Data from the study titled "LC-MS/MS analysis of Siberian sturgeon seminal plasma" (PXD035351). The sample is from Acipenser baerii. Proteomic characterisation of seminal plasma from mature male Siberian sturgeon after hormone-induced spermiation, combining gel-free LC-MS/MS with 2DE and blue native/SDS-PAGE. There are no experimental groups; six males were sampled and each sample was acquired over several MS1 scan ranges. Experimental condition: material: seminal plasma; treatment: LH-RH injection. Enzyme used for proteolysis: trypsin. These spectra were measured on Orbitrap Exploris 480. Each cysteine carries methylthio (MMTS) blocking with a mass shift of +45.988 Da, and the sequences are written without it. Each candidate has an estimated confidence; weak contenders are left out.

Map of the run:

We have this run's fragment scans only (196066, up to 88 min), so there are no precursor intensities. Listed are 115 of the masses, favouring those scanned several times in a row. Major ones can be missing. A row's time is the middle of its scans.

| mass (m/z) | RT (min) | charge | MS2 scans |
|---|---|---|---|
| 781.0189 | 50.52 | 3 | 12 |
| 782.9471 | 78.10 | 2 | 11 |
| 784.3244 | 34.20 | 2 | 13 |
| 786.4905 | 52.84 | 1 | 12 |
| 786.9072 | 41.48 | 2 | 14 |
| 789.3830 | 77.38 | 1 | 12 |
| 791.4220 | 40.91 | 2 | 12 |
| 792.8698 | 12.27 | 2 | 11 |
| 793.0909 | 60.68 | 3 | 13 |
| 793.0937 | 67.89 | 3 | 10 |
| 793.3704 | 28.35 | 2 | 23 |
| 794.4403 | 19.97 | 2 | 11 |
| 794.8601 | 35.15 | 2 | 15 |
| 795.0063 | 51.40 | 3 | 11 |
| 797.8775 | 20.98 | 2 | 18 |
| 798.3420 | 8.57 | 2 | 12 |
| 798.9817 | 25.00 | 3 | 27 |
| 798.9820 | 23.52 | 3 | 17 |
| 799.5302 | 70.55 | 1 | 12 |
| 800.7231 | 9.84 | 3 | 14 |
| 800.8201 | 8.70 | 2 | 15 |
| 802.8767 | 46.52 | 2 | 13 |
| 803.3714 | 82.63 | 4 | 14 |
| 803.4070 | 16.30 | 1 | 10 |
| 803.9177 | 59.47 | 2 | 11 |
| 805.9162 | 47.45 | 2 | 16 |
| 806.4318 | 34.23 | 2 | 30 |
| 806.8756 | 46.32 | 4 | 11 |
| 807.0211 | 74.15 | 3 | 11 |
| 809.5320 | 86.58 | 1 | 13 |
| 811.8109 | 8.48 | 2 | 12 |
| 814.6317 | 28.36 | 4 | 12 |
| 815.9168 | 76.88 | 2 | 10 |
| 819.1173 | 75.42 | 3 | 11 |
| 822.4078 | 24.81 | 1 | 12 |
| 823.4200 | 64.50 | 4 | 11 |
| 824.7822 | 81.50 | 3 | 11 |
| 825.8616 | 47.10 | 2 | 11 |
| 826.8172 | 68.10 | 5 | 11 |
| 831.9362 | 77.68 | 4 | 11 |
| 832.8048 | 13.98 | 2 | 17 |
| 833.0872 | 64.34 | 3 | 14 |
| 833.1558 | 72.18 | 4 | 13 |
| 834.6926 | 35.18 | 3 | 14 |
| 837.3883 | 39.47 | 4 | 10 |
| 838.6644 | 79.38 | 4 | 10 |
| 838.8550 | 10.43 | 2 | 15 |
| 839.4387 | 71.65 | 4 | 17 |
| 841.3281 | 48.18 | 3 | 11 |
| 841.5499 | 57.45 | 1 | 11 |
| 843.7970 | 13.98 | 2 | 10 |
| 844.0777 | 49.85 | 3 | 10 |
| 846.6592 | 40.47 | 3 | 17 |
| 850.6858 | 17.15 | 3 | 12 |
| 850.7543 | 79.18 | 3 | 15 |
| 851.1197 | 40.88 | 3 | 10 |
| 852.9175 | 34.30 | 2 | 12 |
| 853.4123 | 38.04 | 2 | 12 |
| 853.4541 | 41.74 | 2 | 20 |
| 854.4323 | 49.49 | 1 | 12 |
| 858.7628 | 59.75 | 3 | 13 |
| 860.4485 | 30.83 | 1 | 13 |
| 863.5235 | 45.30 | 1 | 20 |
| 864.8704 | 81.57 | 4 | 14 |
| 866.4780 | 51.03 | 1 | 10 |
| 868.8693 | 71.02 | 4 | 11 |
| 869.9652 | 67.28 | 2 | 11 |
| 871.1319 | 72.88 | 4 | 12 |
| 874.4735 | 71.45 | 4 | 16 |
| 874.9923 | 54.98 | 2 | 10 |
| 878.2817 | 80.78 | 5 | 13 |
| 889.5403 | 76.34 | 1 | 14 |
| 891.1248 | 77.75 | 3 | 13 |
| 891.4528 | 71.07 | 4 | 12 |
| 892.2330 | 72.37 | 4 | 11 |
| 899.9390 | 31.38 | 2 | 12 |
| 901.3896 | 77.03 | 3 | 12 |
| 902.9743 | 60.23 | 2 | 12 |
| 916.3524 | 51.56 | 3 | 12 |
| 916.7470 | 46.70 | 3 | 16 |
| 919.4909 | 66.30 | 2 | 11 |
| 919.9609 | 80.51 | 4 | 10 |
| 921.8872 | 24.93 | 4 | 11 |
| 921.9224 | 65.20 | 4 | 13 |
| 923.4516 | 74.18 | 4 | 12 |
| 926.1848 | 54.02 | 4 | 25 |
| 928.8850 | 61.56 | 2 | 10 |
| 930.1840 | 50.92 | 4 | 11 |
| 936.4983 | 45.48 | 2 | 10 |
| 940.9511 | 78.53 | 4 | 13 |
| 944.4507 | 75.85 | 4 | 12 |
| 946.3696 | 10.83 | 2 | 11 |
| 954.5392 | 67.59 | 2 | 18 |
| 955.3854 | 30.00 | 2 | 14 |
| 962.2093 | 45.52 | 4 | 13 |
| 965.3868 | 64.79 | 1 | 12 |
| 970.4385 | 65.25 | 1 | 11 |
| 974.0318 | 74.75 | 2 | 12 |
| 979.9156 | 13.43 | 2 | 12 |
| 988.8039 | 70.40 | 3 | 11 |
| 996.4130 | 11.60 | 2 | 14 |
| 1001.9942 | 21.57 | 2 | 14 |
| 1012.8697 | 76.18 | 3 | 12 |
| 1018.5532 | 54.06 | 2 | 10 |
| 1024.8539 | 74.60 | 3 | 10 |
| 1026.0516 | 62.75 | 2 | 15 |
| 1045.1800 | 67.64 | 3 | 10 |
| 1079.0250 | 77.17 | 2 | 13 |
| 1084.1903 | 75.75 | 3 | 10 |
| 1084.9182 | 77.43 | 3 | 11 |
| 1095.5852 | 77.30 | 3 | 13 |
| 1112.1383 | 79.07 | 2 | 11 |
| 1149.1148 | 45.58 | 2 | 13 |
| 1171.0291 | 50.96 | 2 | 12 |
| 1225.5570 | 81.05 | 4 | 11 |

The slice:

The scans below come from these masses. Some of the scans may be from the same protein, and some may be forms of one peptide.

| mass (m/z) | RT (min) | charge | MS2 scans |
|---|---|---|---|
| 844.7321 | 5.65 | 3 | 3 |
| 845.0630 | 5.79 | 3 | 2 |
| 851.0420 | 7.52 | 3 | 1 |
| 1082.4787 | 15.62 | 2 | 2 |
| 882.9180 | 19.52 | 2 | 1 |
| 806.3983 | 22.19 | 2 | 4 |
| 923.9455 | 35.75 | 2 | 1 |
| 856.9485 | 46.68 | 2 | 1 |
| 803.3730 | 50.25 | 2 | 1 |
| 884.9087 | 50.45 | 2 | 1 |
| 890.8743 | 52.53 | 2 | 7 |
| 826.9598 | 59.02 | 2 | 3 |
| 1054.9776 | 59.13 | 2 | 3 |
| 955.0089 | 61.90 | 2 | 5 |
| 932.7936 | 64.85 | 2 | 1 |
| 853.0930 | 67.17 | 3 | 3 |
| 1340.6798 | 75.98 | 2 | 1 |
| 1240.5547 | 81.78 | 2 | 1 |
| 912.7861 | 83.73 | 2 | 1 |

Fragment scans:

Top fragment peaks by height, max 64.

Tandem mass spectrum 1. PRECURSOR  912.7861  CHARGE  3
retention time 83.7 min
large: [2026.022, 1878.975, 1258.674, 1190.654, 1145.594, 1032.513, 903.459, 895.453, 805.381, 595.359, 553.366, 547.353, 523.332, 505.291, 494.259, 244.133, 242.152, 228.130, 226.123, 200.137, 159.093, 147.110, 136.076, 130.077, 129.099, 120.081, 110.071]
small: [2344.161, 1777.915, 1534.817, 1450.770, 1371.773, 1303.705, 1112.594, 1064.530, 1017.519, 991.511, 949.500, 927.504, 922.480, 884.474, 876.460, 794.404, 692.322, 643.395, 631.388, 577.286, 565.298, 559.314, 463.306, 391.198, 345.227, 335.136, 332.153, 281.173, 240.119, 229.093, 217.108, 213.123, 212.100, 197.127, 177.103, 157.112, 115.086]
Interpreted peaks:
y1 +K	147.110
y4 +PSY	494.259
y5 +A	565.298
y7 +TQ	794.404
y8 +T	895.453
y9 +H	1032.513
y10 +L	1145.594
y11 +L	1258.674
y12 +I	1371.773
y13 +Y	1534.817
y16 +GDA	1777.915
y17 +T	1878.975
y18 +F	2026.022
y21 +GNF	2344.161
b3 +NLY	391.198
a2	200.137
int YGN	335.136
immonium H	110.071
immonium F	120.081
immonium Y	136.076
Best candidate: NLYGNFFTGDAYILLHTTQAPSYK isolated at M+2, probability 0.65; or NLYGN(+0.98)FFTGDAYILLHTTQAPSYK isolated at M+1, probability 0.30
A deamidated peptide is hard to tell from a heavier isotope of the unmodified one.
Protein: Macrophage-capping protein (EOD39_8512, A0A444U3J4, Acipenser ruthenus)

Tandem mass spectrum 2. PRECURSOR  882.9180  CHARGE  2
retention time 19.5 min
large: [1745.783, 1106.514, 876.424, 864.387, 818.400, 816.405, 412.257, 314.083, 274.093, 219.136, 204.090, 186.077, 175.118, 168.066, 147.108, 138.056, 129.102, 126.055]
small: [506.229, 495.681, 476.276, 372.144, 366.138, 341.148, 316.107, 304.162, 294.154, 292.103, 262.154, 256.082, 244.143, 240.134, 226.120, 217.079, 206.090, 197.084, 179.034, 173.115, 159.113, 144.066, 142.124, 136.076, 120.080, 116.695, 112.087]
Interpreted peaks: nothing assigned
Best candidate: no peptide assigned

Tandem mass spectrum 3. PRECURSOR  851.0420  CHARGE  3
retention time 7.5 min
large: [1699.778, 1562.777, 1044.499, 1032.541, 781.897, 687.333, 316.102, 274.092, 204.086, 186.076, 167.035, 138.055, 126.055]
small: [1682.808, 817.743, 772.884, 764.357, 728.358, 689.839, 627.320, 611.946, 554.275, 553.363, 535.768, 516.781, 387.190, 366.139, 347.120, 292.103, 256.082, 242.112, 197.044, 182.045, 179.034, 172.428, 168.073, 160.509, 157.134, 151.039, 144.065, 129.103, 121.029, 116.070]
Interpreted peaks: nothing assigned
Best candidate: no confident match

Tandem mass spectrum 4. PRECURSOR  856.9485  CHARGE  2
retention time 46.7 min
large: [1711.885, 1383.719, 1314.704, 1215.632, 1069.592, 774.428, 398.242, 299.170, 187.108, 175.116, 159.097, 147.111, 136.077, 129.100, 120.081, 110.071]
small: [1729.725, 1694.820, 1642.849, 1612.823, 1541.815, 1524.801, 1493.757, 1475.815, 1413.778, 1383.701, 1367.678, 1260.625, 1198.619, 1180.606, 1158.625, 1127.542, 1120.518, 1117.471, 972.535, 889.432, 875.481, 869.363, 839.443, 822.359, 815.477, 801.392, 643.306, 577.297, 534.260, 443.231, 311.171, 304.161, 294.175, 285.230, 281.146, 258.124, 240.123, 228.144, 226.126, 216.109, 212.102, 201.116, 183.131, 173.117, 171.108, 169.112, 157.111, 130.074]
Interpreted peaks:
y1 +K	147.111
y7	875.481
y8 +P	972.535
y9 +P	1069.592
y10 +E	1198.619
y12 +GQ	1383.701
y14 +TQ	1612.823
b6	643.306
y10-18	1180.606
y13-18	1493.757
b3-18	311.171
parent	1711.885
immonium H	110.071
immonium F	120.081
Best candidate: VTQGQEPPHLMSLFK isolated at M+1, probability 0.99
Protein: Macrophage-capping protein (EOD39_8512, A0A444U3J4, Acipenser ruthenus)

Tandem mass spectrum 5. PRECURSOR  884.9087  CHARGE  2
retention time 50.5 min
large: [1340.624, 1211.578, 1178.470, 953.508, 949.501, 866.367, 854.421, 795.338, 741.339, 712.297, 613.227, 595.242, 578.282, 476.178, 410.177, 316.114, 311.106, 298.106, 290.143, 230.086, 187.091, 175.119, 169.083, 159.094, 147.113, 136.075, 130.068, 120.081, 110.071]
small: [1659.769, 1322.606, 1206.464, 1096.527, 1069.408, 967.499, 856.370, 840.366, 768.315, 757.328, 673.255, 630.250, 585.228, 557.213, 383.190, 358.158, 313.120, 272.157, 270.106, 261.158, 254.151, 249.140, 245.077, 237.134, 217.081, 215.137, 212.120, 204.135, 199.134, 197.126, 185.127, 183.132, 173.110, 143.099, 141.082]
Interpreted peaks:
y1 +K	147.113
y2 +G	204.135
y6	578.282
y7 +Y	741.339
y8 +L	854.421
y9 +L	967.499
y11 +DE	1211.578
y12 +E	1340.624
b3 +EGE	316.114
b6 +IED	673.255
y9-18	949.501
y12-18	1322.606
b3-18	298.106
int IED	358.158
immonium Y	136.075
Best candidate: EGEIEDELLYGTTDGK, probability 0.99
Protein: Bardet-Biedl syndrome 7 protein-like (EOD39_12752, A0A444UKC5, Acipenser ruthenus)

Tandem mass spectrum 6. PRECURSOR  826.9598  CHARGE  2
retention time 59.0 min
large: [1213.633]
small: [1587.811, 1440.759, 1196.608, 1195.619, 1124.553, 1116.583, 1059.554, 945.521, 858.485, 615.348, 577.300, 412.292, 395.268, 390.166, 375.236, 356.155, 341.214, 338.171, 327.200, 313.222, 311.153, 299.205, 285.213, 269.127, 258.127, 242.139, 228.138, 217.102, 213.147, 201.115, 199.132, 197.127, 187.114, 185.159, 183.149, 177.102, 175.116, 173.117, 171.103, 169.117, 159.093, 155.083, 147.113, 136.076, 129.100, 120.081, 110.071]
Interpreted peaks:
y1 +R	175.116
y3 +SL	375.236
y7	858.485
y8 +S	945.521
y9 +N	1059.554
y10 +G	1116.583
y11 +P	1213.633
y14 +GGL	1440.759
b4	327.200
y11-18	1195.619
y11-17	1196.608
a4	299.205
int PGNS	356.155
immonium W	159.093
Best candidate: IVGGLPGNSPWTVSLR, probability 0.99
Protein: Hepatocyte growth factor-like protein isoform X1 (MST1, A0AAD8G381, Acipenser oxyrinchus)

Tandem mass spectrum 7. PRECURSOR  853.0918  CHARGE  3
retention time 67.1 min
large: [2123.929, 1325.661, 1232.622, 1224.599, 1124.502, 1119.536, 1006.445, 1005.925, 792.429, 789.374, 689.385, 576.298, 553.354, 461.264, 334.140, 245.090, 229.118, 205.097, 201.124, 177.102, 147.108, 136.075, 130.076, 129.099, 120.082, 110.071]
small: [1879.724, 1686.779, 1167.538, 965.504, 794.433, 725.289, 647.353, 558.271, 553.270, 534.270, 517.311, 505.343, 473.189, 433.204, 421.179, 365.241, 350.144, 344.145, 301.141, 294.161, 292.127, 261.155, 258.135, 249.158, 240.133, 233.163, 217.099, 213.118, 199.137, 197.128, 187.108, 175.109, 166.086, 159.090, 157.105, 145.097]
Interpreted peaks:
y2 +NK	261.155
y5 +DSL	576.298
y6 +I	689.385
y11	1224.599
y12 +T	1325.661
b2 +LD	229.118
b3 +D	344.145
b4 +E	473.189
b9	1006.445
b10 +L	1119.536
b11 +L	1232.622
a2	201.124
int PDH	350.144
int PDHAL	534.270
int PDHALL	647.353
immonium H	110.071
immonium Y	136.075
Best candidate: LDDELPDHALLTGSDLYIDSLNK, probability 0.99
Protein: Cell adhesion molecule 1 (EOD39_17054, A0A444V4D3, Acipenser ruthenus)

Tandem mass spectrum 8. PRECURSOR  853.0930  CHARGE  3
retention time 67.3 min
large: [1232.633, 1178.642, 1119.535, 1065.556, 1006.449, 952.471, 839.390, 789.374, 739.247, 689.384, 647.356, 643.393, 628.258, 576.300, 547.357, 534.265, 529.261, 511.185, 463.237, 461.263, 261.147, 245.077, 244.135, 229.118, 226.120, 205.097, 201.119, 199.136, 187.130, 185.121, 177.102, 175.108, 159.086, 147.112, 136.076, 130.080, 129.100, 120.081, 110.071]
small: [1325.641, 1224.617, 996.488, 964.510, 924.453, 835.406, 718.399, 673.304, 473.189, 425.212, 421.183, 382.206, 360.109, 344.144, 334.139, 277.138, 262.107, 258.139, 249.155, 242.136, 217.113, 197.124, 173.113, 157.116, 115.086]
Same precursor as scan 7 and at about the same time. Recurring here: scan 7's b4, b9, b10, b11, y5, y6, y11 and y12.
Interpreted peaks:
y1 +K	147.112
y4 +SLN	461.263
y5 +D	576.300
y6 +I	689.384
y11	1224.617
y12 +T	1325.641
b2 +LD	229.118
b3 +D	344.144
b4 +E	473.189
b9	1006.449
b10 +L	1119.535
b11 +L	1232.633
y7-17	835.406
int PDHA	421.183
int PDHAL	534.265
int PDHALL	647.356
immonium H	110.071
immonium Y	136.076
Best candidate: LDDELPDHALLTGSDLYIDSLNK, probability 0.99
Protein: Cell adhesion molecule 1 (EOD39_17054, A0A444V4D3, Acipenser ruthenus)

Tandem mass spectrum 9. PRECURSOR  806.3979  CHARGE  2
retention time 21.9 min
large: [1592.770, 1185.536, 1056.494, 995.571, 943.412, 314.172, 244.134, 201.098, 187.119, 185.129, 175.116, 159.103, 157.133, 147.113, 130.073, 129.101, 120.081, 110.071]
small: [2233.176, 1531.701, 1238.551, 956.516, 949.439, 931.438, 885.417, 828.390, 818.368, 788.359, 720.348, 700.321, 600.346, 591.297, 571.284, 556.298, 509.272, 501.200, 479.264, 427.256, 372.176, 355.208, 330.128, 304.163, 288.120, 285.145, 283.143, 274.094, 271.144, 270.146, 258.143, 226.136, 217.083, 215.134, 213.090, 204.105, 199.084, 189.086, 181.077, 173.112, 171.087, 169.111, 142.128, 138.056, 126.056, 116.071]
Interpreted peaks:
y1 +K	147.113
y3 +HA	355.208
y5 +ES	571.284
y6 +E	700.321
y7 +Q	828.390
y8 +D	943.412
y9 +I	1056.494
y10 +E	1185.536
b2 +LA	185.129
b3 +E	314.172
b4 +L	427.256
b5 +E	556.298
y1-18	129.101
a2	157.133
int ELE	372.176
immonium H	110.071
Best candidate: LAELEIDQEESHAK, probability 0.99
Protein: Kinesin-like protein (EOD39_10055, A0A444TYV8, Acipenser ruthenus)

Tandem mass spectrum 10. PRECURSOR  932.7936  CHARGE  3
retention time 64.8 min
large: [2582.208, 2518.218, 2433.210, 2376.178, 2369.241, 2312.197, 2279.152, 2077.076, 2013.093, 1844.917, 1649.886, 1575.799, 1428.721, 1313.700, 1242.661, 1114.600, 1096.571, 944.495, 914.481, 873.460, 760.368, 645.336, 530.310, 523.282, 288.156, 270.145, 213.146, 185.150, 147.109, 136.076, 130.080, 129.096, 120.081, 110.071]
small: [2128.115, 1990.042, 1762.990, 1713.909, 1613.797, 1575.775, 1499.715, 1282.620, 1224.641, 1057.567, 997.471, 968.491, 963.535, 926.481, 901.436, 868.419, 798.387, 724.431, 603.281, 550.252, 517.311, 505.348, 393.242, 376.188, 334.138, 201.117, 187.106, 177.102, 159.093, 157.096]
Interpreted peaks:
y14	1713.909
y16 +YL	1990.042
y17 +S	2077.076
y18^2 +D	1096.571
y19 +S	2279.152
y20 +P	2376.178
y21 +G	2433.210
y22 +C	2582.208
y15-64	1762.990
y18-64	2128.115
y20-64	2312.197
y22-64	2518.218
y22-18^2	1282.620
immonium Y	136.076
Best candidate: IVCGPSDSYLVM(+15.99)LQLERPAELNER isolated at M+2, probability 0.50; or IVCGPSDSYLVMLQLERP(+15.99)AELNER isolated at M+2, probability 0.10; or something unlisted, probability 0.40
Positional isomers that this scan does not fully resolve.
Protein: Hepatocyte growth factor-like protein isoform X1 (MST1, A0AAD8G381, Acipenser oxyrinchus), if the peptide is right

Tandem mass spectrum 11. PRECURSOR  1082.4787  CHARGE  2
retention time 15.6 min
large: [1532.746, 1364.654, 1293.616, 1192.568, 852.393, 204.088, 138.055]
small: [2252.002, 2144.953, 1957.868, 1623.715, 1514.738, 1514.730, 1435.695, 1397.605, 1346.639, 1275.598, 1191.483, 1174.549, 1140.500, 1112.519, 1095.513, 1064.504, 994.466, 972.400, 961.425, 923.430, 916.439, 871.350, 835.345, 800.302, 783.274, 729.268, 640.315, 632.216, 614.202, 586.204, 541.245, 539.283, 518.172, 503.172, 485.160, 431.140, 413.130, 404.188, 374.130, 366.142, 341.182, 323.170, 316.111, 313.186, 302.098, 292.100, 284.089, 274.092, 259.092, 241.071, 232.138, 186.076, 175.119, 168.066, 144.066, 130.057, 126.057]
Interpreted peaks:
y1 +R	175.119
y2 +G	232.138
y4 +GD	404.188
y5 +H	541.245
y6 +V	640.315
y8 +PD	852.393
y9 +A	923.430
y10 +A	994.466
y11 +T	1095.513
y12 +P	1192.568
y13 +T	1293.616
y14 +A	1364.654
y15 +A	1435.695
y16 +P	1532.746
b2 +(+42.01)-SE	259.092
b3 +G	316.111
b4 +D	431.140
b5 +S	518.172
b6 +N	632.216
b7 +P	729.268
b8 +A	800.302
b9 +A	871.350
b10 +T	972.400
b17	1623.715
y12-18	1174.549
y13-18	1275.598
y14-18	1346.639
y16-18	1514.738
b4-18	413.130
b6-18	614.202
b8-17	783.274
int EGD-18	284.089
int EGD	302.098
int PAAT	341.182
int GDSN	374.130
int PAATPT	539.283
Best candidate: (+42.01)-SEGDSNPAATPTAAPDVHGDGR, probability 0.99
Protein: Platelet-activating factor acetylhydrolase IB subunit alpha1 (PAFAH1B3, A0AAD8CQR0, Acipenser oxyrinchus)

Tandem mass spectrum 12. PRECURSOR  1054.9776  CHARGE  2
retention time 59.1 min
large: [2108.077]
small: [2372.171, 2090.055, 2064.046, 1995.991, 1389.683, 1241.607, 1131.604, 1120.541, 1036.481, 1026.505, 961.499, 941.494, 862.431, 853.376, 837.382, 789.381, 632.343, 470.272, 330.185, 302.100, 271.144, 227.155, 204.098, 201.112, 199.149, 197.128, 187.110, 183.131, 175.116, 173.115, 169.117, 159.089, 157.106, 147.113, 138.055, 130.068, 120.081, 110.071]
Interpreted peaks:
y1 +R	175.116
y5	632.343
y7 +TE	862.431
y8 +V	961.499
y10 +GL	1131.604
y12 +EE	1389.683
Best candidate: GCDEGLVEEGLVTESIQER, probability 0.90
Protein: Fetuin-B (EOD39_3011, A0A444TWV7, Acipenser ruthenus)

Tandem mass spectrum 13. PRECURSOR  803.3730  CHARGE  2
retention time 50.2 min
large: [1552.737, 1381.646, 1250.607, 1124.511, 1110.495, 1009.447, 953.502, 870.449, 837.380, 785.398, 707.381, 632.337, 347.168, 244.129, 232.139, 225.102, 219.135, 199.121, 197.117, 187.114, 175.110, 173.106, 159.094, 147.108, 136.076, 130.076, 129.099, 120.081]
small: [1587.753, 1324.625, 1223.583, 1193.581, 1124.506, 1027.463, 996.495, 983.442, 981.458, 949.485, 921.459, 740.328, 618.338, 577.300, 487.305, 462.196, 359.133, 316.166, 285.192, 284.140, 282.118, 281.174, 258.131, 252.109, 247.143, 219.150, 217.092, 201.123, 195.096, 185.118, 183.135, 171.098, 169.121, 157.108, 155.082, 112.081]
Interpreted peaks:
y6	632.337
y9 +LCD	1009.447
y10 +T	1110.495
y11 +L	1223.583
y12 +T	1324.625
y13 +G	1381.646
b3 +SHG	282.118
y1-18	157.108
Best candidate: SHGTLTLCDLAGSER, probability 0.90
Protein: Kinesin-like protein (EOD39_10055, A0A444TYV8, Acipenser ruthenus)

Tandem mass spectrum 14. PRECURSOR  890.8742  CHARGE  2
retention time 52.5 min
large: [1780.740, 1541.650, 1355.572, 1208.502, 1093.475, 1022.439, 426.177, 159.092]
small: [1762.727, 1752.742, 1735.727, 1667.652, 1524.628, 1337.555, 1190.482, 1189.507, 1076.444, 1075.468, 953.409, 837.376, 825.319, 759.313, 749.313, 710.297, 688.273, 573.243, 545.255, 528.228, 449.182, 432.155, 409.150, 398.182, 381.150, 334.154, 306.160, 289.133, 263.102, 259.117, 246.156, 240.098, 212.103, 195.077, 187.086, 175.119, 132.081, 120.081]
Interpreted peaks:
y1 +R	175.119
y9	1022.439
y11 +GE	1208.502
b4	573.243
b6 +GE	759.313
y11-18	1190.482
parent	1780.740
Best candidate: (+42.01)-MENRGEESDTASQER, probability 0.55; or something unlisted, probability 0.45
Protein: Protein TIC 214 (EOD39_15113, A0A662YLL8, Acipenser ruthenus), if the peptide is right

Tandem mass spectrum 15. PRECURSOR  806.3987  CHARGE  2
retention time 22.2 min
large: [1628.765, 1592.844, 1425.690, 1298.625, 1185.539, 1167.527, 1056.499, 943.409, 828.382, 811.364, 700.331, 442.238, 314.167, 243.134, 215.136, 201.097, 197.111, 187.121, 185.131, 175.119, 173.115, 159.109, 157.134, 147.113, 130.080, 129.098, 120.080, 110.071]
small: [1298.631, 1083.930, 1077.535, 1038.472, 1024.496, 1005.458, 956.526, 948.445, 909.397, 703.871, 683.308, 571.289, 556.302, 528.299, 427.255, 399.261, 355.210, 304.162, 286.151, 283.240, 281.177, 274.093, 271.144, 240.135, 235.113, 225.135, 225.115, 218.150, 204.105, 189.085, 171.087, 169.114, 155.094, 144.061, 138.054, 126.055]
Same precursor as scan 9 and at about the same time. The peaks in common include scan 9's y1, y3, y5, y6, y7, y8, y9 and y10.
Interpreted peaks:
y1 +K	147.113
y2 +A	218.150
y3 +H	355.210
y4 +S	442.238
y5 +E	571.289
y6 +E	700.331
y7 +Q	828.382
y8 +D	943.409
y9 +I	1056.499
y10 +E	1185.539
y11 +L	1298.625
b2 +LA	185.131
b3 +E	314.167
b4 +L	427.255
b5 +E	556.302
y6-17	683.308
y7-17	811.364
y9-18	1038.472
y10-18	1167.527
b9-17	1024.496
a2	157.134
a4	399.261
int EL	243.134
immonium H	110.071
Best candidate: LAELEIDQEESHAK, probability 0.99
Protein: Kinesin-like protein (EOD39_10055, A0A444TYV8, Acipenser ruthenus)

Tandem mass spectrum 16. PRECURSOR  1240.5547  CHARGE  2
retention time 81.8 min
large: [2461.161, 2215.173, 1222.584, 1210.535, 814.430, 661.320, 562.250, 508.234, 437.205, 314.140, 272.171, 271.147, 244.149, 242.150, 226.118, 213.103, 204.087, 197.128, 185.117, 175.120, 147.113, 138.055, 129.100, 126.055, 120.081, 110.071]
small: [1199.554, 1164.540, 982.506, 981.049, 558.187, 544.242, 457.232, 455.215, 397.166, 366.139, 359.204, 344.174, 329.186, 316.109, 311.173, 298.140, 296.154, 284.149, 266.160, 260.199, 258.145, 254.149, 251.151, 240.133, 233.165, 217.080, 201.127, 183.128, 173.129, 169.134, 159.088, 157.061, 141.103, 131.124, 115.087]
Interpreted peaks: nothing assigned
Best candidate: none found

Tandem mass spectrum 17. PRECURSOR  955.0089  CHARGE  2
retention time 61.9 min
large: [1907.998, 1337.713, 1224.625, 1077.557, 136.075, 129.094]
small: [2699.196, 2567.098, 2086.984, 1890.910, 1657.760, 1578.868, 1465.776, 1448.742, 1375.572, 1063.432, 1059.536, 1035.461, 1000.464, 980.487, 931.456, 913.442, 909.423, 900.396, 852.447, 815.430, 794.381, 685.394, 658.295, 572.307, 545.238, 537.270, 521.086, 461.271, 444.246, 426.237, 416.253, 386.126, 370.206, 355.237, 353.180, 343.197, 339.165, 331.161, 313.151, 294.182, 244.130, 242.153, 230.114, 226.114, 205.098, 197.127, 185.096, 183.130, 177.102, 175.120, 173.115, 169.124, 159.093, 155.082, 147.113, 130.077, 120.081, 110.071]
Interpreted peaks:
y1 +K	147.113
y2 +F	294.182
y8	852.447
y10 +PQ	1077.557
y11 +F	1224.625
y12 +I	1337.713
y13 +Q	1465.776
y14 +I	1578.868
b3 +TTQ	331.161
b4 +I	444.246
b5 +Q	572.307
b6 +I	685.394
y10-18	1059.536
y13-17	1448.742
b3-18	313.151
b4-18	426.237
b7-17	815.430
a4	416.253
int TQ	230.114
int QI	242.153
int TQI	343.197
int IQI	355.237
int QIQ	370.206
immonium F	120.081
Best candidate: TTQIQIFPQGGETTLFK, probability 0.99
Protein: Macrophage-capping protein (EOD39_8512, A0A444U3J4, Acipenser ruthenus)

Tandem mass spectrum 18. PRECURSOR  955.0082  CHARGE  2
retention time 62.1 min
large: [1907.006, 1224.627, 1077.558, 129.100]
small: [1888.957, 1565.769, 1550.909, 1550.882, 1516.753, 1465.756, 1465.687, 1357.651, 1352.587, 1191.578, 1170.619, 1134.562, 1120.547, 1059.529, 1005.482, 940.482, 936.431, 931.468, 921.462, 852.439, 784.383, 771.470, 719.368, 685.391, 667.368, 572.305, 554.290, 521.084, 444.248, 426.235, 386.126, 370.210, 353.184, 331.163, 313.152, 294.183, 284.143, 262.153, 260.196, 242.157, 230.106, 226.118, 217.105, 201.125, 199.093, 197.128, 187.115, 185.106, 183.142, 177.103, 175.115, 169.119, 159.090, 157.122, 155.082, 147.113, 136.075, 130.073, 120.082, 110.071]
The same precursor as scan 17 and at about the same time. Shared peaks include that scan's b5, b6, y1, y2, y8, y10, y11 and y13.
Interpreted peaks:
y1 +K	147.113
y2 +F	294.183
y8	852.439
y10 +PQ	1077.558
y11 +F	1224.627
y13 +QI	1465.756
b3 +TTQ	331.163
b4 +I	444.248
b5 +Q	572.305
b6 +I	685.391
y10-18	1059.529
b3-18	313.152
b4-18	426.235
b5-18	554.290
b6-18	667.368
int QIQ	370.210
immonium F	120.082
Best candidate: TTQIQIFPQGGETTLFK, probability 0.99
Protein: Macrophage-capping protein (EOD39_8512, A0A444U3J4, Acipenser ruthenus)

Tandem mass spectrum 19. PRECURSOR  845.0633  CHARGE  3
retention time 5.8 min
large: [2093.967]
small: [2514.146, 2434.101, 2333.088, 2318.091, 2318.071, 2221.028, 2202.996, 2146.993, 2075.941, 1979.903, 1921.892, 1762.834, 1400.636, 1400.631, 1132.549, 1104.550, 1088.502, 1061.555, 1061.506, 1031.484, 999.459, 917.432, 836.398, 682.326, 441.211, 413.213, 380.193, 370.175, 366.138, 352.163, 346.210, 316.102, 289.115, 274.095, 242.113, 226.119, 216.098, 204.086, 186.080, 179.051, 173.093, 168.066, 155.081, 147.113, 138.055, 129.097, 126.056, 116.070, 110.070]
Interpreted peaks:
y1 +K	147.113
y3 +M(+15.99)F	441.211
y6 +SGP	682.326
y7^2 +G	370.175
y8 +P	836.398
b3 +LHE	380.193
b16-17^2	917.432
b20-18	2221.028
immonium H	110.070
Best candidate: LHELAEQRKQQDCAPGSGPM(+15.99)FK isolated at M+1, probability 0.55; or LHELAEQRKQQDCAP(+15.99)GSGPMFK isolated at M+1, probability 0.05; or something unlisted, probability 0.40
Positional isomers that this scan does not fully resolve.
Protein: G patch domain-containing protein 8 isoform X2 (GPATCH8, A0AAD8FY48, Acipenser oxyrinchus), if the peptide is right

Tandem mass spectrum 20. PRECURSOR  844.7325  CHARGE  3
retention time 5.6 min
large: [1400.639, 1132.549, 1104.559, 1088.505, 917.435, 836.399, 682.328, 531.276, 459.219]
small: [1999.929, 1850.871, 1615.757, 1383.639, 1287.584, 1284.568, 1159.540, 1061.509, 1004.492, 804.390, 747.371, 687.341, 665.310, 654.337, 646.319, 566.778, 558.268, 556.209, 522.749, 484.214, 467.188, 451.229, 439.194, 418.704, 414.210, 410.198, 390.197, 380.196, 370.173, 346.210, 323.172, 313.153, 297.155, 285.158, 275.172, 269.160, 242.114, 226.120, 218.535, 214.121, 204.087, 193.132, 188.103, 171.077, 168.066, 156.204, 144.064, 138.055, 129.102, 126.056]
Interpreted peaks: nothing assigned
Best candidate: unassigned

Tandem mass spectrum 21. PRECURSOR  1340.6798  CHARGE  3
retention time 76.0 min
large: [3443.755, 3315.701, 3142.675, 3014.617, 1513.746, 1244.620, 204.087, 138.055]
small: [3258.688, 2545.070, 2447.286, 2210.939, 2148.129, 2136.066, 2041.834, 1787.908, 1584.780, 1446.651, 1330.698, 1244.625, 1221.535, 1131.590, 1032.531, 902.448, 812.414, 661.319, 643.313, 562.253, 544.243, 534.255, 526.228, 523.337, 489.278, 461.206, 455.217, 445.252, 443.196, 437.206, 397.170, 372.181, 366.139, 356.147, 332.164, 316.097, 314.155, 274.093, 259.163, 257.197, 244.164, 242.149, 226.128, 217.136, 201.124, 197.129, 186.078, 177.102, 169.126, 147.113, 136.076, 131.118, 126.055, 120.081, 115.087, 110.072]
Interpreted peaks:
y4	489.278
y9	1032.531
y11 +PD	1244.620
y14 +PAT	1513.746
y15 +A	1584.780
y21	2148.129
y24 +SVL	2447.286
y29	3014.617
y31 +DE	3258.688
y32 +G	3315.701
b2 +IS	201.124
b3 +M	332.164
b4 +L	445.252
b3-18	314.155
b20-17	2136.066
b24-17^2	1244.625
int EPE	356.147
int PEEV	455.217
int SMLE	461.206
Best candidate: ISMLEEGDEPEEVISVLGPKPAIAPATPDSEVVETVNR isolated at M+2, probability 0.90
Protein: Macrophage-capping protein (EOD39_8512, A0A444U3J4, Acipenser ruthenus)

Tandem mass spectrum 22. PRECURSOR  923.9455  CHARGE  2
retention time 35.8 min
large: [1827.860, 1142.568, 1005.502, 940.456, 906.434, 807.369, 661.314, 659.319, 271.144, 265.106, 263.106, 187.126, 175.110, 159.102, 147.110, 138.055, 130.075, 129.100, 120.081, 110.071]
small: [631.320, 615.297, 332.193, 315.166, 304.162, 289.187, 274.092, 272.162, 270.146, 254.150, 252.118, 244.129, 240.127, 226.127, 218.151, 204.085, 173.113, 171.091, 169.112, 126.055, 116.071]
Interpreted peaks:
y2 +AK	218.151
y3 +N	332.193
y7	807.369
y8 +V	906.434
y9 +V	1005.502
y10 +H	1142.568
b10	940.456
y3-17	315.166
immonium H	110.071
immonium F	120.081
Best candidate: GGVASGFQHVVTNEMNAK isolated at M+1, probability 0.90
Protein: Macrophage-capping protein (EOD39_8512, A0A444U3J4, Acipenser ruthenus)

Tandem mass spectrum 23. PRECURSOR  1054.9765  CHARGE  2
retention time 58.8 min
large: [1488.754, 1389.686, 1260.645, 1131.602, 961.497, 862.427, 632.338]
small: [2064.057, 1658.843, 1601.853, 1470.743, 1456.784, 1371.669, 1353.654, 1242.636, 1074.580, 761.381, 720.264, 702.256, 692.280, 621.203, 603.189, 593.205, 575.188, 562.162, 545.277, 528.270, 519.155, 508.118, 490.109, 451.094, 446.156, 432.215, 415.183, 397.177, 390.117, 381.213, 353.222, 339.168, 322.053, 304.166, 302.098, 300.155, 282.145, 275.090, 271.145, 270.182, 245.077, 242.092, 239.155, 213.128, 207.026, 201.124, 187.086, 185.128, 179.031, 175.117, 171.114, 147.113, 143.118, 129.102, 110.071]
The same precursor as scan 12 and at about the same time. The peaks in common include that scan's y1, y5, y7, y8, y10 and y12.
Interpreted peaks:
y1 +R	175.117
y2 +E	304.166
y5 +SIQ	632.338
y6 +E	761.381
y7 +T	862.427
y8 +V	961.497
y9 +L	1074.580
y10 +G	1131.602
y11 +E	1260.645
y12 +E	1389.686
y13 +V	1488.754
y14 +L	1601.853
b2 +GC	207.026
b3 +D	322.053
b4 +E	451.094
b5 +G	508.118
b6 +L	621.203
b7 +V	720.264
y11-18	1242.636
y12-18	1371.669
y13-18	1470.743
b5-18	490.109
b6-18	603.189
b7-18	702.256
a2	179.031
a6	593.205
a7	692.280
int GL-28	143.118
int GL	171.114
int VT	201.124
int DE	245.077
int GLV	270.182
int EGL-18	282.145
int EGL	300.155
int DEG	302.098
int DEGL	415.183
Best candidate: GCDEGLVEEGLVTESIQER, probability 0.99
Protein: Fetuin-B (EOD39_3011, A0A444TWV7, Acipenser ruthenus)

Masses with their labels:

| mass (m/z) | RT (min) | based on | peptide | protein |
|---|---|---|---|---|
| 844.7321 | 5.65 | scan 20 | unknown | - |
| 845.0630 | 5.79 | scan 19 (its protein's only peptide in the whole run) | LHELAEQRKQQDCAPGSGPM(+15.99)FK isolated at M+1 (uncertain) | GPATCH8, if the peptide is right (rests on one peptide) |
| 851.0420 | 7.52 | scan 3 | unknown | - |
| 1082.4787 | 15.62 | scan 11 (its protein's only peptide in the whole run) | (+42.01)-SEGDSNPAATPTAAPDVHGDGR | PAFAH1B3 (rests on one peptide) |
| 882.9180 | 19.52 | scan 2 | unknown | - |
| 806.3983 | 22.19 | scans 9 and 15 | LAELEIDQEESHAK | Kinesin-like protein (A0A444TYV8) |
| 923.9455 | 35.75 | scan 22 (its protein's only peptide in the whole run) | GGVASGFQHVVTNEMNAK isolated at M+1 | Macrophage-capping protein (A0A444U3J4) (rests on one peptide) |
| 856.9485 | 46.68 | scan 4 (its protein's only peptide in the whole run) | VTQGQEPPHLMSLFK isolated at M+1 | Macrophage-capping protein (A0A444U3J4) (rests on one peptide) |
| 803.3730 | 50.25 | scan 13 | SHGTLTLCDLAGSER | Kinesin-like protein (A0A444TYV8) |
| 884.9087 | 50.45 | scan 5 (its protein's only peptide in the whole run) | EGEIEDELLYGTTDGK | Bardet-Biedl syndrome 7 protein-like (A0A444UKC5) (rests on one peptide) |
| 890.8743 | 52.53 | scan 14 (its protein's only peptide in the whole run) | (+42.01)-MENRGEESDTASQER (uncertain) | Protein TIC 214 (A0A662YLL8), if the peptide is right (rests on one peptide) |
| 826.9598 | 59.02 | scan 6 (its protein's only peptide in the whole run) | IVGGLPGNSPWTVSLR | MST1 (rests on one peptide) |
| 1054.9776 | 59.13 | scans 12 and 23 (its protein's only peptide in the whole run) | GCDEGLVEEGLVTESIQER | Fetuin-B (A0A444TWV7) (rests on one peptide) |
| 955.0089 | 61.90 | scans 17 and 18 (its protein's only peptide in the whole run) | TTQIQIFPQGGETTLFK | Macrophage-capping protein (A0A444U3J4) (rests on one peptide) |
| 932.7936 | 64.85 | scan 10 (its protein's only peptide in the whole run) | IVCGPSDSYLVM(+15.99)LQLERPAELNER isolated at M+2 (uncertain) | MST1, if the peptide is right (rests on one peptide) |
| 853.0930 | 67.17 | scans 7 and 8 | LDDELPDHALLTGSDLYIDSLNK | Cell adhesion molecule 1 (A0A444V4D3) |
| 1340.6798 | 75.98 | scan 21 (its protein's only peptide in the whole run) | ISMLEEGDEPEEVISVLGPKPAIAPATPDSEVVETVNR isolated at M+2 | Macrophage-capping protein (A0A444U3J4) (rests on one peptide) |
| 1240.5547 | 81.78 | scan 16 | unknown | - |
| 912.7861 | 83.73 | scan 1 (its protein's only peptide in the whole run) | NLYGNFFTGDAYILLHTTQAPSYK isolated at M+2 (uncertain) | Macrophage-capping protein (A0A444U3J4) (rests on one peptide) |

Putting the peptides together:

- Scans 1, 4, 17, 18, 21 and 22: 5 peptides of Macrophage-capping protein (EOD39_8512, A0A444U3J4, Acipenser ruthenus). These scans cover residues 584-607, 666-683, 754-791, 870-886 and 1022-1036 of its 1271 residues.
- Scans 9, 13 and 15: 2 peptides of Kinesin-like protein (EOD39_10055, A0A444TYV8, Acipenser ruthenus). These scans cover residues 197-210 and 528-542 of its 570 residues.